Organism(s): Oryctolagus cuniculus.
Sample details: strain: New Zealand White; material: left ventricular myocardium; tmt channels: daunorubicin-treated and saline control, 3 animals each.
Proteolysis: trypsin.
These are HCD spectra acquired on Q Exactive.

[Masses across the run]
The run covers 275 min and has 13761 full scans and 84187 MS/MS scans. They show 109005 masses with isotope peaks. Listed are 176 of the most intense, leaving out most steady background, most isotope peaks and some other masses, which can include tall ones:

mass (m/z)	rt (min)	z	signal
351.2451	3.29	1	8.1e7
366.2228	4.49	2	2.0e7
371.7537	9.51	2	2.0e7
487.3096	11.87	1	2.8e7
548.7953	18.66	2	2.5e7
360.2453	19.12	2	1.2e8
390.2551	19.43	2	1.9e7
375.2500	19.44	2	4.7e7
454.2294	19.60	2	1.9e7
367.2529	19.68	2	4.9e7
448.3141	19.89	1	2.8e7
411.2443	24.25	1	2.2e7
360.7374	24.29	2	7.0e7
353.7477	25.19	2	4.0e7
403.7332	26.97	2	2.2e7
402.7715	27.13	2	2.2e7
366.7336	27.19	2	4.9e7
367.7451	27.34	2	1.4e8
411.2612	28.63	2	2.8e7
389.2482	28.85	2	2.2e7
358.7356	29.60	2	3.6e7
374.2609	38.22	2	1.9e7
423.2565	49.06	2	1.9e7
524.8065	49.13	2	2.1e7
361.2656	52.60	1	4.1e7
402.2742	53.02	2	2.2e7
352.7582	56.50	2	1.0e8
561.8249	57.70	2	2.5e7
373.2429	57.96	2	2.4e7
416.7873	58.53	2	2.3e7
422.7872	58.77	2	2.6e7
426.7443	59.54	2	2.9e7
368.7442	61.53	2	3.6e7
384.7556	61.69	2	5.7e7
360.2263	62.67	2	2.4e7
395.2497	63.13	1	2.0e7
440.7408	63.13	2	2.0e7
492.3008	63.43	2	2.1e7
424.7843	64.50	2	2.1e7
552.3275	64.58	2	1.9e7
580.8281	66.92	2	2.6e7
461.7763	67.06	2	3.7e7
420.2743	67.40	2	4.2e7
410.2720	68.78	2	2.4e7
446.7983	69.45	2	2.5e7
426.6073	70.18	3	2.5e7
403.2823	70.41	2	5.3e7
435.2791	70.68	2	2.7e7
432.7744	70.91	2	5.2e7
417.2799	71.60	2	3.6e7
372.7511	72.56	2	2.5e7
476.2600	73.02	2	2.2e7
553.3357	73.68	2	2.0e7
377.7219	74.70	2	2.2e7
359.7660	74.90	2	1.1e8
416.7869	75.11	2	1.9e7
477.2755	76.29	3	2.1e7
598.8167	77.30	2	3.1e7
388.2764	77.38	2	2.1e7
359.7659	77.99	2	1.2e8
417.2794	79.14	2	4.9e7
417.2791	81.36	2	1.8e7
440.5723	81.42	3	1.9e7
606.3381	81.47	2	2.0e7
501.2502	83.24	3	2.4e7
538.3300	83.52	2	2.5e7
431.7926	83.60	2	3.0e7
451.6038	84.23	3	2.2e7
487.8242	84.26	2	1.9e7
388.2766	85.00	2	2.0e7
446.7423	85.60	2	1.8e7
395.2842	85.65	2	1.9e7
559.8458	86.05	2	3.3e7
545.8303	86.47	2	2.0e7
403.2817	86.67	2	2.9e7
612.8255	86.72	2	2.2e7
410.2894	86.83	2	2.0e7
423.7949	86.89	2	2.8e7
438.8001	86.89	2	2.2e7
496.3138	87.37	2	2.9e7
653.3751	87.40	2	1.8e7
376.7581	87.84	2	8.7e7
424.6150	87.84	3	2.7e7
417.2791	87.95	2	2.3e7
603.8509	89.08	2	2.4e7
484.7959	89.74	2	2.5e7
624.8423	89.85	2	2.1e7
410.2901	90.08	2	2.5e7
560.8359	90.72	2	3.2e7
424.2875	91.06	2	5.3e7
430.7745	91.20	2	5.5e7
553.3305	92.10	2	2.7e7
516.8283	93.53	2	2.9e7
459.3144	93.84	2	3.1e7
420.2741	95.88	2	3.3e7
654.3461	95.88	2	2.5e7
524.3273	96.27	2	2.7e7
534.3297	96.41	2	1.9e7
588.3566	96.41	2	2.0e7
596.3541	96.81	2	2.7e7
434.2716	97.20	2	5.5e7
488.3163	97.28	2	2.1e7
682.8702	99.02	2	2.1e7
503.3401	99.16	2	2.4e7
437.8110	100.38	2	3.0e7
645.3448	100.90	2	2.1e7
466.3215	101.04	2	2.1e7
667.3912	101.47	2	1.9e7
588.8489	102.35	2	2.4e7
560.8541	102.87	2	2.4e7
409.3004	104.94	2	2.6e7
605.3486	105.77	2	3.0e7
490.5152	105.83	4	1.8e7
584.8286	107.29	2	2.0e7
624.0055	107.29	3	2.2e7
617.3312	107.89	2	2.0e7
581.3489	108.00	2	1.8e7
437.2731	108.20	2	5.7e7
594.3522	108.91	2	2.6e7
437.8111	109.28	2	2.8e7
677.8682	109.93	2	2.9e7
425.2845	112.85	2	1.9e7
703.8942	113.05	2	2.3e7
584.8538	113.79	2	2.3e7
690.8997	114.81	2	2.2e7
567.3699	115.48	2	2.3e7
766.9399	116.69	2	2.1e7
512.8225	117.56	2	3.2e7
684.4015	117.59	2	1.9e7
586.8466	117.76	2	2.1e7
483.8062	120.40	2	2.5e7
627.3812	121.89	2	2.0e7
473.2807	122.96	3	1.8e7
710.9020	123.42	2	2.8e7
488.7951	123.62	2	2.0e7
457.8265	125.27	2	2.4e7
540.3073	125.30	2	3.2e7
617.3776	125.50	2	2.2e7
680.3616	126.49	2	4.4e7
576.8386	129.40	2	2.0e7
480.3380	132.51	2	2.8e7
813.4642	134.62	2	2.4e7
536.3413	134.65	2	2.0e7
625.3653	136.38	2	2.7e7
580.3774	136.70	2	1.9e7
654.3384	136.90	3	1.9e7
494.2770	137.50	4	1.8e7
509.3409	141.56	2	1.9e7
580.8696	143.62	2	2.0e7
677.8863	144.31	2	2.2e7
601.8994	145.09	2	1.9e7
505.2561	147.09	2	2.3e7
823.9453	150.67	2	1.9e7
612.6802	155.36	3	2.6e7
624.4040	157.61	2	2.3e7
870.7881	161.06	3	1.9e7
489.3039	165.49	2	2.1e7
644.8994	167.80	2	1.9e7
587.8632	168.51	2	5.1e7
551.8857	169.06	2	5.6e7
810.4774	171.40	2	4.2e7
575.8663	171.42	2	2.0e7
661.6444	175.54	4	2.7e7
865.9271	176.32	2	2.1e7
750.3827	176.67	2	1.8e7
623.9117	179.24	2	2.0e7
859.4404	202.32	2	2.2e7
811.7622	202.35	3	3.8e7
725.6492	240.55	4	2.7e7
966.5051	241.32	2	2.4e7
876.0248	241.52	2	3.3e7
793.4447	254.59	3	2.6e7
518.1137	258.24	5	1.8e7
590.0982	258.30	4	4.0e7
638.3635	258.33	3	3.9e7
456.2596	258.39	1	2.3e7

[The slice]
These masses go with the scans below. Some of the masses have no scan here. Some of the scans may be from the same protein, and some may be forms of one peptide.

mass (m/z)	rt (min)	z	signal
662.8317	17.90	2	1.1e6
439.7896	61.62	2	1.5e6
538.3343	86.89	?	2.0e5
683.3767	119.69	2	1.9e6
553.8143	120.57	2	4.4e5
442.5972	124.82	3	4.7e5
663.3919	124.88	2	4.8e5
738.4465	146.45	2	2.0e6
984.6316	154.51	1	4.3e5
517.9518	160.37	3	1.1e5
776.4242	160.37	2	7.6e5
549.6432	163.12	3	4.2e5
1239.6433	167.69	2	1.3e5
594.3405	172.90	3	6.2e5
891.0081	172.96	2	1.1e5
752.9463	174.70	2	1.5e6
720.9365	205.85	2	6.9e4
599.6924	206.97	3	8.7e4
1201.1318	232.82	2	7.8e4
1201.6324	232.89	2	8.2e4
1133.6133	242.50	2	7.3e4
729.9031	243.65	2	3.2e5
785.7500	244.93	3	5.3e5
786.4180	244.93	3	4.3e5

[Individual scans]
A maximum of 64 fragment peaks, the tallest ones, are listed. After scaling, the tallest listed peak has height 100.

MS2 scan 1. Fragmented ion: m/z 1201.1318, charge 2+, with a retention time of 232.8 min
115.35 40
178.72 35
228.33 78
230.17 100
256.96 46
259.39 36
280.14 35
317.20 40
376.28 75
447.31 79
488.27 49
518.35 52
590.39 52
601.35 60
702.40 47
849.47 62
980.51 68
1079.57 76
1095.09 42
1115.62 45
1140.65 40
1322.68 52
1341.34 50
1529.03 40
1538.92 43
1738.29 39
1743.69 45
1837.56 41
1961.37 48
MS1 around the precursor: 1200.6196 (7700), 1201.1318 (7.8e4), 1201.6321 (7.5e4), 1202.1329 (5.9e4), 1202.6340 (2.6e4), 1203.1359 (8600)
Ions assigned:
230.17: intact tag
317.20: b1
376.28: y1
447.31: y2
488.27: b3
518.35: y3
601.35: b4
702.40: b5
849.47: b6
980.51: b7
1079.57: b8
1322.68: y11
Call: [TMT6plex]-SGNLTFMVGGVEDEFAAAK[TMT6plex]
Reliability: 0.99
Source protein: 3-hydroxyisobutyrate dehydrogenase, mitochondrial (HIBADH, A0A5F9D3W0)

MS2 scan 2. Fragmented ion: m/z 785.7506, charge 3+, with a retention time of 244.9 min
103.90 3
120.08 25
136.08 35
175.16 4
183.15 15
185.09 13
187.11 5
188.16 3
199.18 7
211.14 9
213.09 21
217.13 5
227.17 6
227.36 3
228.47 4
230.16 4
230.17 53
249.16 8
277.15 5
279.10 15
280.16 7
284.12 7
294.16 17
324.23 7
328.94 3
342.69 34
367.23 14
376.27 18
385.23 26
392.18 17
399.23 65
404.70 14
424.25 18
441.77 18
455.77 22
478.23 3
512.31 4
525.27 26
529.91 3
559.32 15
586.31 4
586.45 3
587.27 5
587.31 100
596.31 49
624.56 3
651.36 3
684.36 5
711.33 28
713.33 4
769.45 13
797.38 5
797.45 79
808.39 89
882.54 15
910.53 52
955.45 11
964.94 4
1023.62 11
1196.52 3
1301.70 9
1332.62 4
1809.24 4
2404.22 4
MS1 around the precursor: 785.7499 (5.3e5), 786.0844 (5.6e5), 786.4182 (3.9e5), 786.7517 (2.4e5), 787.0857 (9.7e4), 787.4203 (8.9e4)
Ions assigned:
120.08: immonium F
136.08: immonium Y
183.15: internal PL-CO
185.09: internal PD-CO
199.18: internal LI-CO
211.14: internal PL
213.09: internal PD
227.17: internal LI
230.17: intact tag
249.16: internal IY-CO
277.15: internal IY
279.10: internal YD
284.12: internal PDA
294.16: b3++
324.23: internal PLI
342.69: b4++
367.23: b1
376.27: y1
392.18: internal IYD
399.23: b5++
404.70: y5++
424.25: b2
455.77: b6++
478.23: y6++
512.31: b7++
525.27: y2
559.32: a3
587.31: b3
596.31: y3
651.36: b9++
684.36: b4
711.33: y4
769.45: a5
797.45: b5
808.39: y5
882.54: a6
910.53: b6
955.45: y6
1023.62: b7
1301.70: b9
1332.62: y9
Call: [TMT6plex]-HGYPLIIYDVFPDAC[Methylthio]K[TMT6plex]
Reliability: 0.99
Source protein: 3-hydroxyisobutyrate dehydrogenase, mitochondrial (HIBADH, A0A5F9D3W0)

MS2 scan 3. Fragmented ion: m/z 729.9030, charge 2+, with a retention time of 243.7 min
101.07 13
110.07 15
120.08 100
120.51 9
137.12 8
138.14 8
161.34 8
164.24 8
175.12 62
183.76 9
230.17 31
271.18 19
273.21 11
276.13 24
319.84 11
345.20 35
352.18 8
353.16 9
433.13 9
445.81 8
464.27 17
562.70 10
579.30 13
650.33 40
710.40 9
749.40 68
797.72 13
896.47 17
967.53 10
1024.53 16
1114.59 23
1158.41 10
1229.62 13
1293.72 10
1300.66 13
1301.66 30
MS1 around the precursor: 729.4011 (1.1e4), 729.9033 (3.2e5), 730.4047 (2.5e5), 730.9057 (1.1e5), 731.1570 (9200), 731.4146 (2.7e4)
Ions assigned:
101.07: immonium Q
120.08: immonium F
175.12: y1
230.17: intact tag
271.18: y2-NH3
276.13: internal FQ
345.20: b1
464.27: a2
579.30: b3
650.33: b4
710.40: y5
749.40: b5
896.47: b6
967.53: y8
1024.53: b7
1114.59: y9
Call: [TMT6plex]-DFSAVFQFLR
Reliability: 0.99
Source protein: 3-hydroxyisobutyrate dehydrogenase, mitochondrial (HIBADH, A0A5F9D3W0)

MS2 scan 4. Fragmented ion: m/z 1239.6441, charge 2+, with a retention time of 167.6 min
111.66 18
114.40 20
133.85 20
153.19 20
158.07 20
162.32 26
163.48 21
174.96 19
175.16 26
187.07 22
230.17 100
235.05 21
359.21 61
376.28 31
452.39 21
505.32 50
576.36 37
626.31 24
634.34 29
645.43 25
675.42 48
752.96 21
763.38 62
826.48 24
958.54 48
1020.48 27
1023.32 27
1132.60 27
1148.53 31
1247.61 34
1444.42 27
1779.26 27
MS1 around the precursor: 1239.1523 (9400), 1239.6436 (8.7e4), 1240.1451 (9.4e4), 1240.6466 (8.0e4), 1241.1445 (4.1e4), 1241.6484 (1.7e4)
Ions assigned:
187.07: internal GE
230.17: intact tag
359.21: b1
376.28: y1
505.32: y2
576.36: y3
634.34: b3
675.42: y4
763.38: b4
958.54: y7
1020.48: b7
1132.60: y9
1148.53: b8
1247.61: b9
Call: [TMT6plex]-EFQEAGEQVVSSPADVAEK[TMT6plex]
Reliability: 0.99
Source protein: 3-hydroxyisobutyrate dehydrogenase, mitochondrial (HIBADH, A0A5F9D3W0)

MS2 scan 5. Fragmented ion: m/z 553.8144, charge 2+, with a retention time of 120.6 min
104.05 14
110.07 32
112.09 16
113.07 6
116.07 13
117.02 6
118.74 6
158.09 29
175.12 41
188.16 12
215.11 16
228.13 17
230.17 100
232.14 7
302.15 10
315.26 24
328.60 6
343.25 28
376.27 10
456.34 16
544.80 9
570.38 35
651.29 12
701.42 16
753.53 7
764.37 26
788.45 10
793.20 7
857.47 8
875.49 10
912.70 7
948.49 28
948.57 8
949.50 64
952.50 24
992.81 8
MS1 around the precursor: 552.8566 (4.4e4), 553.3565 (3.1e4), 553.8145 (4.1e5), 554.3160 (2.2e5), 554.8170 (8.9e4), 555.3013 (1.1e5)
Ions assigned:
104.05: immonium M
112.09: immonium R-NH3
158.09: y1-NH3
175.12: y1
215.11: y2-NH3
228.13: internal LN
230.17: intact tag
232.14: y2
302.15: y3-NH3
315.26: a1
343.25: b1
456.34: b2
544.80: prec-H2O++
570.38: b3
651.29: y6
701.42: b4
764.37: y7
788.45: b5
857.47: b6-H2O
875.49: b6
Call: [TMT6plex]-ILNMSSGR
Reliability: 0.99
Source protein: 3-hydroxyisobutyrate dehydrogenase, mitochondrial (HIBADH, A0A5F9D3W0)

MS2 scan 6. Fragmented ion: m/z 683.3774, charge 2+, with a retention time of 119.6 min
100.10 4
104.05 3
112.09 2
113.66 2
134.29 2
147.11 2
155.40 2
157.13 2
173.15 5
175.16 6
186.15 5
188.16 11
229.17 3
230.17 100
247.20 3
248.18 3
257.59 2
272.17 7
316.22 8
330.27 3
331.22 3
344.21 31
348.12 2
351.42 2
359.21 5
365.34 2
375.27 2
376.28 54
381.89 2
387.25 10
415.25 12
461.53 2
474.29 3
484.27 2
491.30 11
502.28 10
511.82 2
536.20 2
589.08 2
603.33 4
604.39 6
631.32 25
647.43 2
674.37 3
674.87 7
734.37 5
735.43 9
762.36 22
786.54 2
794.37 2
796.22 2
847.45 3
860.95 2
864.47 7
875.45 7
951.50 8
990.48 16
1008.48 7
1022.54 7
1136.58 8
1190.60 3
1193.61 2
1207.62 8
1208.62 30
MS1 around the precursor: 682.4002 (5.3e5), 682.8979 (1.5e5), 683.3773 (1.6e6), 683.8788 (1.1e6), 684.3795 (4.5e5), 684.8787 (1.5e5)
Ions assigned:
104.05: immonium M
230.17: intact tag
316.22: a1
344.21: b1
348.12: internal SEM
359.21: y4-H2O++
376.28: y1
387.25: a2
415.25: b2
474.29: a3
484.27: b3-H2O
491.30: y2
502.28: b3
603.33: a4
604.39: y3
631.32: b4
674.37: prec-H2O++
674.87: prec-NH3++
734.37: a5
735.43: y4
762.36: b5
847.45: a6
864.47: y5
875.45: b6
951.50: y6
990.48: b7
1022.54: y7
Call: [TMT6plex]-NASEMIDK[TMT6plex]
Reliability: 0.99
Source protein: ATP synthase subunit gamma (ATP5F1C, G1SM77)

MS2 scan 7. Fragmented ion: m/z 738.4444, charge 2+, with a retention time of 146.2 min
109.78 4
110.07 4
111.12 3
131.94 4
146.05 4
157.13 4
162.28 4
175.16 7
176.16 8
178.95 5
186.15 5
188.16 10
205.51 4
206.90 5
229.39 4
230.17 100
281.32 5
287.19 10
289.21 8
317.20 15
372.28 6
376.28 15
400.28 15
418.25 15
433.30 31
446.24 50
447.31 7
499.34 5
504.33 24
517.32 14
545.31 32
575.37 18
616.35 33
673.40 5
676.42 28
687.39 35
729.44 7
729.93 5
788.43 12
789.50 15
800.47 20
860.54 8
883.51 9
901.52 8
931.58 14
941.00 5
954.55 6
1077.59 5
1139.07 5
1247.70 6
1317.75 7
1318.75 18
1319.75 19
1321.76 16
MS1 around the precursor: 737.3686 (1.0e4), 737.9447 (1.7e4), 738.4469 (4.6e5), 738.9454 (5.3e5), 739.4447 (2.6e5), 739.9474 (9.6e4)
Ions assigned:
230.17: intact tag
289.21: a1
317.20: b1
376.28: y1
418.25: a2
433.30: y2
446.24: b2
504.33: y3
517.32: a3
545.31: b3
575.37: y4
616.35: b4
676.42: y5
687.39: b5
729.44: prec-H2O++
729.93: prec-NH3++
789.50: y6
800.47: b6
860.54: y7
883.51: b7-H2O
901.52: b7
931.58: y8
954.55: b8-H2O
Call: [TMT6plex]-SEVAALTAAGK[TMT6plex]
Reliability: 0.99
Source protein: ATP synthase subunit gamma (ATP5F1C, G1SM77)

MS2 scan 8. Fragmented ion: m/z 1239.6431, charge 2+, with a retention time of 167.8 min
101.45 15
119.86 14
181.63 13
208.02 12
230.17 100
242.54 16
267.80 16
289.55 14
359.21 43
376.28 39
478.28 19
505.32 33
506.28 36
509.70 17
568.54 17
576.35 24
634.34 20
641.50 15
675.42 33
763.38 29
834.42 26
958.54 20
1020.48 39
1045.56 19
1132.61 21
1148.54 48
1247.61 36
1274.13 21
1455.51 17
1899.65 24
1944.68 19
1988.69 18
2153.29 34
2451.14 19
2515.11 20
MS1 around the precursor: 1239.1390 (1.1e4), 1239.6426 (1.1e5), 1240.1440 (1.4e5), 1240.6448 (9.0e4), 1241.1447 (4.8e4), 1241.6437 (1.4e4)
The same precursor as scan 4 and at about the same time. Recurring here: scan 4's b8, b9, y1, y2, y3, y4, y7 and y9.
Ions assigned:
230.17: intact tag
359.21: b1
376.28: y1
478.28: a2
505.32: y2
506.28: b2
576.35: y3
634.34: b3
675.42: y4
763.38: b4
834.42: b5
958.54: y7
1020.48: b7
1045.56: y8
1132.61: y9
1148.54: b8
1247.61: b9
Call: [TMT6plex]-EFQEAGEQVVSSPADVAEK[TMT6plex]
Reliability: 0.99
Source protein: 3-hydroxyisobutyrate dehydrogenase, mitochondrial (HIBADH, A0A5F9D3W0)

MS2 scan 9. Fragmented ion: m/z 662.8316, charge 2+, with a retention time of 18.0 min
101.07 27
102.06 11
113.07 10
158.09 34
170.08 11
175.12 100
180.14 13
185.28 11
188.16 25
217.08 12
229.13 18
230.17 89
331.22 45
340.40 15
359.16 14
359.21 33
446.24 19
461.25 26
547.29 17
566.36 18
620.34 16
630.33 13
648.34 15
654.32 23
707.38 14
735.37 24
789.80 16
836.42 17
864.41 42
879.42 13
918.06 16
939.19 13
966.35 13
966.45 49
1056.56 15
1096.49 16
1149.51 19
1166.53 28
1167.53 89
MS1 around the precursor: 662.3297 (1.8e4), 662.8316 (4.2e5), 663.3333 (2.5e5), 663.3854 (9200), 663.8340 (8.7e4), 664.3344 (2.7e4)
Ions assigned:
101.07: immonium Q
102.06: immonium E
158.09: y1-NH3
175.12: y1
217.08: internal SE
229.13: y2-NH3
230.17: intact tag
331.22: a1
359.21: b1
446.24: b2
461.25: y4
547.29: b3
620.34: a4
630.33: b4-H2O
648.34: b4
707.38: a5
735.37: b5
836.42: a6
864.41: b6
879.42: y8
966.45: y9
Call: [TMT6plex]-ESTTSEQSAR
Reliability: 0.99
Source protein: ATP synthase subunit gamma (ATP5F1C, G1SM77)

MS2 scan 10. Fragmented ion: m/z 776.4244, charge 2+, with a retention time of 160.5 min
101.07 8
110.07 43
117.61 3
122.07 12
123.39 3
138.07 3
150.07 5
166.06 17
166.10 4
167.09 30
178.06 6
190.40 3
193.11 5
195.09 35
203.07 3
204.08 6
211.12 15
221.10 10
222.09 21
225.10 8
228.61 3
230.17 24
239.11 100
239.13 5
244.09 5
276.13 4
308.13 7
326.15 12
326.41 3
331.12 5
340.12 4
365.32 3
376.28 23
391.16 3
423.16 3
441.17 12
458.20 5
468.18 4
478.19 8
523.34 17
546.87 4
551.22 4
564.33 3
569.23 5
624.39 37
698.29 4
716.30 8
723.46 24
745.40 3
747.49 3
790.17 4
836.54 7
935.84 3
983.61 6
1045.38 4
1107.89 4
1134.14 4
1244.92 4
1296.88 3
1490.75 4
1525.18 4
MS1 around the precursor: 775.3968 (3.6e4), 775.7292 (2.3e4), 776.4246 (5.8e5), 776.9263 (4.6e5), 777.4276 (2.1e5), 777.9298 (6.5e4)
Ions assigned:
101.07: immonium Q
110.07: immonium H
203.07: internal SD
211.12: a2
221.10: b2-H2O
225.10: internal HS
230.17: intact tag
239.11: b2
244.09: internal DQ
276.13: internal QF
308.13: b3-H2O
326.15: b3
331.12: internal SDQ
340.12: internal HSD
376.28: y1
391.16: internal DQF
423.16: b4-H2O
441.17: b4
468.18: internal HSDQ
478.19: internal SDQF
523.34: y2
551.22: b5-H2O
569.23: b5
624.39: y3
698.29: b6-H2O
716.30: b6
723.46: y4
836.54: y5
983.61: y6
Call: THSDQFLVTFK[TMT6plex]
Reliability: 0.99
Source protein: ATP synthase subunit gamma (ATP5F1C, G1SM77)

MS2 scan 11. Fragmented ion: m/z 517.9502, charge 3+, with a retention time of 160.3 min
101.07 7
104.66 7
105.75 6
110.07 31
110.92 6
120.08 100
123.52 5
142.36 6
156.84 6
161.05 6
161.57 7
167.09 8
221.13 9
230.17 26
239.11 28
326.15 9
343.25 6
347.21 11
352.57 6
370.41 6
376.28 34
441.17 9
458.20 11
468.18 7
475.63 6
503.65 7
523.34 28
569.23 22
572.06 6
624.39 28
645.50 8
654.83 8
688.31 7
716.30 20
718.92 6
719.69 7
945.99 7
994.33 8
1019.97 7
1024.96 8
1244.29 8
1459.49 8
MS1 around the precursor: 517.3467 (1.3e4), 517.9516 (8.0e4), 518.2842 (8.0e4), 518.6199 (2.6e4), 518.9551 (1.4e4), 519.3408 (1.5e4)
The same neutral mass as scan 10, in a different charge state and at about the same time. Shared peaks include scan 10's b2, b3, b4, b5, b6, y1, y2 and y3.
Ions assigned:
101.07: immonium Q
110.07: immonium H
120.08: immonium F
230.17: intact tag
239.11: b2
326.15: b3
376.28: y1
441.17: b4
468.18: internal HSDQ
523.34: y2
569.23: b5
624.39: y3
688.31: a6
716.30: b6
Call: THSDQFLVTFK[TMT6plex]
Reliability: 0.99
Source protein: ATP synthase subunit gamma (ATP5F1C, G1SM77)

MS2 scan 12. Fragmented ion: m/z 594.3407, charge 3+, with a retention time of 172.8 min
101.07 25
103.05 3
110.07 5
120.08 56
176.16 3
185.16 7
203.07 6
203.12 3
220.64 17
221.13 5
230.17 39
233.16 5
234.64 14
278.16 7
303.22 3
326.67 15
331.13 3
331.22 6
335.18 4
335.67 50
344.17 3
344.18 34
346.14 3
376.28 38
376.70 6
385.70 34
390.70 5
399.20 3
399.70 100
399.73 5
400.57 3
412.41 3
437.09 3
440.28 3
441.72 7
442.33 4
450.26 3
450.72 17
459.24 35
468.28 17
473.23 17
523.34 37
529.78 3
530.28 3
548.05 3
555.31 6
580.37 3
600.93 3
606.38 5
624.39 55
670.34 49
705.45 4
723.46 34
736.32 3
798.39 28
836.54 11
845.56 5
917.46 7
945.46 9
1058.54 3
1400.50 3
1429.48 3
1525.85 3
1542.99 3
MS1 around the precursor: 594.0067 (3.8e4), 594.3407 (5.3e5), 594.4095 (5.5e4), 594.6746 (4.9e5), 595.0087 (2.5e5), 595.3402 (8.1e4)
Compared with scan 10, the neutral mass is about 229.17 Da heavier. Recurring here: that scan's y1, y2, y3, y4 and y5. Moved by the same mass: that scan's b2 to 468.28, b3 to 555.31, b4 to 670.34, b5 to 798.39, b6 to 945.46.
Ions assigned:
101.07: immonium Q
110.07: immonium H
120.08: immonium F
203.07: internal SD
230.17: intact tag
234.64: b2++
278.16: b3++
303.22: a1
326.67: b4-H2O++
331.13: internal SDQ
331.22: b1
335.67: b4++
376.28: y1
390.70: b5-H2O++
399.70: b5++
440.28: a2
450.26: b2-H2O
468.28: b2
473.23: b6++
523.34: y2
529.78: b7++
530.28: b7++ M+1
555.31: b3
606.38: y3-H2O
624.39: y3
670.34: b4
705.45: y4-H2O
723.46: y4
798.39: b5
836.54: y5
917.46: a6
945.46: b6
1058.54: b7
Call: [TMT6plex]-THSDQFLVTFK[TMT6plex]
Reliability: 0.99
Source protein: ATP synthase subunit gamma (ATP5F1C, G1SM77)

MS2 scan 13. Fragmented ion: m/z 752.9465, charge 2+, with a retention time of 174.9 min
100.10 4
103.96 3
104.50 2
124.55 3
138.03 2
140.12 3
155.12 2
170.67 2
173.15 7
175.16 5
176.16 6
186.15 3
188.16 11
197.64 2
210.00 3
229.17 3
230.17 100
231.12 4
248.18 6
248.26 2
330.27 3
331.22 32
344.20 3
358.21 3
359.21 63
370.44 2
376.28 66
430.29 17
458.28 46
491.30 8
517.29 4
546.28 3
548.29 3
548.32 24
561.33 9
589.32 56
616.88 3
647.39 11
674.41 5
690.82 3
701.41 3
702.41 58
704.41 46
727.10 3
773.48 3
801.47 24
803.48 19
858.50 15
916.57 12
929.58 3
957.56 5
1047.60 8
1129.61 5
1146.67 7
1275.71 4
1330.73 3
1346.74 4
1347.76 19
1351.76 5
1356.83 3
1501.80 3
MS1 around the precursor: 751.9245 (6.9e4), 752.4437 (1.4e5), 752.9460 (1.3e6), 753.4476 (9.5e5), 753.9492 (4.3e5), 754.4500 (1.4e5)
Ions assigned:
230.17: intact tag
231.12: internal VM
331.22: a1
344.20: y5-NH3++
359.21: b1
376.28: y1
430.29: a2
458.28: b2
491.30: y2
548.32: y3
561.33: a3
589.32: b3
647.39: y4
674.41: a4
702.41: b4
704.41: y5
773.48: a5
801.47: b5
803.48: y6
858.50: b6
916.57: y7
957.56: b7
1047.60: y8
1129.61: b9
1146.67: y9
Call: [TMT6plex]-EVMLVGVGDK[TMT6plex]
Reliability: 0.99
Source protein: ATP synthase subunit gamma (ATP5F1C, G1SM77)

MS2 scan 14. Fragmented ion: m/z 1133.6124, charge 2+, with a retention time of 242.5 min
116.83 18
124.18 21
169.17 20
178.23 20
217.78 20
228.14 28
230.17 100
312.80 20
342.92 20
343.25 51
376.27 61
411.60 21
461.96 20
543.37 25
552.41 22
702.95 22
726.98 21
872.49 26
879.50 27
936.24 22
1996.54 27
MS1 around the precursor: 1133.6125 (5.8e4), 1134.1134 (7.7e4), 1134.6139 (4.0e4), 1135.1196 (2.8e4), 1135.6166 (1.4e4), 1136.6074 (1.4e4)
Ions assigned: nothing assigned
Call: unassigned

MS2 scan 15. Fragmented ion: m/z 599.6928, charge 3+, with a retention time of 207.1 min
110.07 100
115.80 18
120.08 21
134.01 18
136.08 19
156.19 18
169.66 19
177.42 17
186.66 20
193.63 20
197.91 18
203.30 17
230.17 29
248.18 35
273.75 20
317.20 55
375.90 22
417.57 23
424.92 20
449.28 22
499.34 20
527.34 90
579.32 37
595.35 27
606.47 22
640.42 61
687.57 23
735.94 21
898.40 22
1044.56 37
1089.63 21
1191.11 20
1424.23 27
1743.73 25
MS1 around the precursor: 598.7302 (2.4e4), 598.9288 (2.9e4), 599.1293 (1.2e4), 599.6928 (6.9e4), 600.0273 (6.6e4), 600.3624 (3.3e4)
Ions assigned:
110.07: immonium H
136.08: immonium Y
230.17: intact tag
317.20: b1
499.34: a3
527.34: b3
579.32: y4
640.42: b4
1044.56: y9
Call: [TMT6plex]-SPILLGSLAHQIYR
Reliability: 0.90
Source protein: 3-hydroxyisobutyrate dehydrogenase, mitochondrial (HIBADH, A0A5F9D3W0)

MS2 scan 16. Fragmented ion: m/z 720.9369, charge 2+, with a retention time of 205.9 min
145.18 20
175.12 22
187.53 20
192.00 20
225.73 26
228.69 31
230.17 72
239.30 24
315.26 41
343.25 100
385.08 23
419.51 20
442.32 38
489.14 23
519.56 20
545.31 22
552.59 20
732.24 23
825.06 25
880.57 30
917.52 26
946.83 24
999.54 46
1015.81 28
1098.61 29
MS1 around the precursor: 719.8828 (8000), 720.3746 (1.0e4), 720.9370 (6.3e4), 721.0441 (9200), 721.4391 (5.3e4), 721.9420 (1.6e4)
Ions assigned:
175.12: y1
230.17: intact tag
315.26: a1
343.25: b1
442.32: b2
880.57: b6
999.54: y9
1098.61: y10
Call: [TMT6plex]-LVPEVLLSGER
Reliability: 0.90
Source protein: Integrin alpha-7 (ITGA7, A0A5F9C6C3)

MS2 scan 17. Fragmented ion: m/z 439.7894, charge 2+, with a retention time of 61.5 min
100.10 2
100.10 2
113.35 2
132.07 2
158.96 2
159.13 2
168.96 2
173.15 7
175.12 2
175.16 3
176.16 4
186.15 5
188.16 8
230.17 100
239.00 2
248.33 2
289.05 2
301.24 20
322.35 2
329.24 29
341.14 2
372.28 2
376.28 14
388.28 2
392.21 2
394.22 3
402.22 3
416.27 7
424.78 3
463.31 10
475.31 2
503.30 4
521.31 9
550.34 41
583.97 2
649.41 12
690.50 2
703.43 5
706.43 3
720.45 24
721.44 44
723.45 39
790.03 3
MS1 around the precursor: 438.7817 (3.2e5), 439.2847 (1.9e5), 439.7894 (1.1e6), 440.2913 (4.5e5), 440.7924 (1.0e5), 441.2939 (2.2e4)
Ions assigned: nothing assigned
Call: no confident match

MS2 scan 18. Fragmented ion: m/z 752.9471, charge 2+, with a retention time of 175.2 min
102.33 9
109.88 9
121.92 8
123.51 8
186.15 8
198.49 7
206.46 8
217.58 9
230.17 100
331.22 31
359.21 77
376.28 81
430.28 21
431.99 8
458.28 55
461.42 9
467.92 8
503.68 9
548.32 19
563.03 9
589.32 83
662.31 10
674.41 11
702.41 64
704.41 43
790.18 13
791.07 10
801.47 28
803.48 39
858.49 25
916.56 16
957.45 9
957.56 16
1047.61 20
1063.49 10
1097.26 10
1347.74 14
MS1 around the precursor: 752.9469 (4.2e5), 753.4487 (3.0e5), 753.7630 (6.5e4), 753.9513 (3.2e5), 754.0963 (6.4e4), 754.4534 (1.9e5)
Same precursor as scan 13 and at about the same time. Recurring here: scan 13's b6, b7, y1, y3, y5, y6, y7 and y8.
Ions assigned:
230.17: intact tag
331.22: a1
359.21: b1
376.28: y1
430.28: a2
458.28: b2
548.32: y3
589.32: b3
674.41: a4
702.41: b4
704.41: y5
801.47: b5
803.48: y6
858.49: b6
916.56: y7
957.56: b7
1047.61: y8
Call: [TMT6plex]-EVMLVGVGDK[TMT6plex]
Reliability: 0.99
Source protein: ATP synthase subunit gamma (ATP5F1C, G1SM77)

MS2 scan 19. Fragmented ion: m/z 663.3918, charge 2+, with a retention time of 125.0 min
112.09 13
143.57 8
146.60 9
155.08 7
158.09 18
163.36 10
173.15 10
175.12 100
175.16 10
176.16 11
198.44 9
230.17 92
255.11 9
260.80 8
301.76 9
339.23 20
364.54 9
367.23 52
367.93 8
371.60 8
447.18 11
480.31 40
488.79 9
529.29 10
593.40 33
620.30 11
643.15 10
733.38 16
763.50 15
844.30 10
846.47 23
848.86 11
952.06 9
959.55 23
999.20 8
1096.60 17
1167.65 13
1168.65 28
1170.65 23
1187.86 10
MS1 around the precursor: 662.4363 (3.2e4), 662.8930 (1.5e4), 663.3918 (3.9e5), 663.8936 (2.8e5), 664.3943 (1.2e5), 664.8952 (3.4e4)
Ions assigned:
112.09: immonium R-NH3
158.09: y1-NH3
175.12: y1
230.17: intact tag
339.23: a1
367.23: b1
447.18: y4-NH3
480.31: b2
593.40: b3
620.30: y6
733.38: y7
763.50: b5
846.47: y8
959.55: y9
Call: [TMT6plex]-HLLIGVSSDR
Reliability: 0.99
Source protein: ATP synthase subunit gamma (ATP5F1C, G1SM77)

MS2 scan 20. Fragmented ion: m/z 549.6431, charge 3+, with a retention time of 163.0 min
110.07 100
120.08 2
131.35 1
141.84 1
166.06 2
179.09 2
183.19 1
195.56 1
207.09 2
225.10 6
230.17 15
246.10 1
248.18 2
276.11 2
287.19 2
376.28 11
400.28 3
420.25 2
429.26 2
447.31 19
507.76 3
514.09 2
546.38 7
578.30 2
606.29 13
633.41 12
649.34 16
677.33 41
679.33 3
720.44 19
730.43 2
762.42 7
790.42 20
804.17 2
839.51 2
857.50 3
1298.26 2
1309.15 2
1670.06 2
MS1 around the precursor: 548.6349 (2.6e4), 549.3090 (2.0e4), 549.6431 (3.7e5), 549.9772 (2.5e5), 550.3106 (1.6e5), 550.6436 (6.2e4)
Ions assigned:
110.07: immonium H
207.09: internal HS-H2O
225.10: internal HS
230.17: intact tag
287.19: b1
376.28: y1
400.28: b2
420.25: y6-H2O++
429.26: y6++
447.31: y2
507.76: b8++
546.38: y3
578.30: a4
606.29: b4
633.41: y4
649.34: a5
677.33: b5
720.44: y5
762.42: a6
790.42: b6
857.50: y6
Call: [TMT6plex]-GLC[Methylthio]GAIHSSVAK[TMT6plex]
Reliability: 0.99
Source protein: ATP synthase subunit gamma (ATP5F1C, G1SM77)

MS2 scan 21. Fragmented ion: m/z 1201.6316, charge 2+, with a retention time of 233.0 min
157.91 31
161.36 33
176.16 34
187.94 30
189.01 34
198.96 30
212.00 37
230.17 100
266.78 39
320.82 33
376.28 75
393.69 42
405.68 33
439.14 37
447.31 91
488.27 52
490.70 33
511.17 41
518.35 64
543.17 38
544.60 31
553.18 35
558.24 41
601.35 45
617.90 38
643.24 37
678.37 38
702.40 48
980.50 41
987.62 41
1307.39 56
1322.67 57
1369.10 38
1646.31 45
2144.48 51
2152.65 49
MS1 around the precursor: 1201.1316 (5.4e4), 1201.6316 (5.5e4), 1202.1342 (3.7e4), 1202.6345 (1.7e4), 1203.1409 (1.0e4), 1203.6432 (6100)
Ions assigned:
230.17: intact tag
376.28: y1
447.31: y2
488.27: b3
518.35: y3
601.35: b4
702.40: b5
980.50: b7
1322.67: y11
Call: [TMT6plex]-SGNLTFMVGGVEDEFAAAK[TMT6plex] as its M+1 isotope
Reliability: 0.90
Source protein: 3-hydroxyisobutyrate dehydrogenase, mitochondrial (HIBADH, A0A5F9D3W0)

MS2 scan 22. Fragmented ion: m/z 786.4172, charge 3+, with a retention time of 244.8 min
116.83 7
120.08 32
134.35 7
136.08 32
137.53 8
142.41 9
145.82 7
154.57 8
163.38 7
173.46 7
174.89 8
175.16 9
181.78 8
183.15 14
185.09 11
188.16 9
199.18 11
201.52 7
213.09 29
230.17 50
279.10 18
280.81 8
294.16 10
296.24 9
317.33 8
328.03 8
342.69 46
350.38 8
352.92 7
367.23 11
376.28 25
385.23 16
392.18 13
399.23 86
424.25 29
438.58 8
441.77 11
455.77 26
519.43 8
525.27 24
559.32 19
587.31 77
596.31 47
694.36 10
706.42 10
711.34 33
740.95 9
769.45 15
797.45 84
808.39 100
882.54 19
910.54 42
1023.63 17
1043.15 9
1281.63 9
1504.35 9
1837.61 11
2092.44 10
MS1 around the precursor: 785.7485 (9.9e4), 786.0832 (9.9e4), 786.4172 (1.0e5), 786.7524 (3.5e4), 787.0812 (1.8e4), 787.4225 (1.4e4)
Ions assigned:
120.08: immonium F
136.08: immonium Y
185.09: internal PD-CO
213.09: internal PD
230.17: intact tag
279.10: internal YD
294.16: b3++
342.69: b4++
367.23: b1
376.28: y1
392.18: internal IYD
399.23: b5++
424.25: b2
455.77: b6++
525.27: y2
559.32: a3
587.31: b3
596.31: y3
711.34: y4
769.45: a5
797.45: b5
808.39: y5
882.54: a6
910.54: b6
1023.63: b7
Call: [TMT6plex]-HGYPLIIYDVFPDAC[Methylthio]K[TMT6plex] as its M+2 isotope
Reliability: 0.99
Source protein: 3-hydroxyisobutyrate dehydrogenase, mitochondrial (HIBADH, A0A5F9D3W0)

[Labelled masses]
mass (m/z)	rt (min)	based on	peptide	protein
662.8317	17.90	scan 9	[TMT6plex]-ESTTSEQSAR	ATP5F1C
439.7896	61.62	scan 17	unlabelled	-
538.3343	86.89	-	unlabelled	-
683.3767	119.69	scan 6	[TMT6plex]-NASEMIDK[TMT6plex]	ATP5F1C
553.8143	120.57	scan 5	[TMT6plex]-ILNMSSGR	HIBADH
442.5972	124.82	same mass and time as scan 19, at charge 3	[TMT6plex]-HLLIGVSSDR	ATP5F1C
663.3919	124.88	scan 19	[TMT6plex]-HLLIGVSSDR	ATP5F1C
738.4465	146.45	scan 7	[TMT6plex]-SEVAALTAAGK[TMT6plex]	ATP5F1C
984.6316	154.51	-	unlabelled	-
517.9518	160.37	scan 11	THSDQFLVTFK[TMT6plex]	ATP5F1C
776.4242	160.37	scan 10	THSDQFLVTFK[TMT6plex]	ATP5F1C
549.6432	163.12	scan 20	[TMT6plex]-GLC[Methylthio]GAIHSSVAK[TMT6plex]	ATP5F1C
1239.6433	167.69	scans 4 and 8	[TMT6plex]-EFQEAGEQVVSSPADVAEK[TMT6plex]	HIBADH
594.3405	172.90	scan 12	[TMT6plex]-THSDQFLVTFK[TMT6plex]	ATP5F1C
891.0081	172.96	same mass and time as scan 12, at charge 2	[TMT6plex]-THSDQFLVTFK[TMT6plex]	ATP5F1C
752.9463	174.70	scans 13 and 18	[TMT6plex]-EVMLVGVGDK[TMT6plex]	ATP5F1C
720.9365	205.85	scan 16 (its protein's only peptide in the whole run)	[TMT6plex]-LVPEVLLSGER	ITGA7 (rests on one peptide)
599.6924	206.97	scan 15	[TMT6plex]-SPILLGSLAHQIYR	HIBADH
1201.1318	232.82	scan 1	[TMT6plex]-SGNLTFMVGGVEDEFAAAK[TMT6plex]	HIBADH
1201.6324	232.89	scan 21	[TMT6plex]-SGNLTFMVGGVEDEFAAAK[TMT6plex] as its M+1 isotope	HIBADH
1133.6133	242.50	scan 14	unlabelled	-
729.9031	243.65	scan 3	[TMT6plex]-DFSAVFQFLR	HIBADH
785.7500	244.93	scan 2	[TMT6plex]-HGYPLIIYDVFPDAC[Methylthio]K[TMT6plex]	HIBADH
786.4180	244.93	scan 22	[TMT6plex]-HGYPLIIYDVFPDAC[Methylthio]K[TMT6plex] as its M+2 isotope	HIBADH

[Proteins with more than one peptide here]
- Scans 1, 2, 3, 4, 5, 8, 15, 21 and 22: 6 peptides of 3-hydroxyisobutyrate dehydrogenase, mitochondrial (HIBADH, A0A5F9D3W0). These scans cover residues 61-95, 233-251, 308-315, 363-376 and 387-396 of its 401 residues.
- Scans 6, 7, 9, 10, 11, 12, 13, 18, 19 and 20: 7 peptides of ATP synthase subunit gamma (ATP5F1C, G1SM77). These scans cover residues 91-112, 116-136, 144-154, 244-253 and 263-270 of its 298 residues.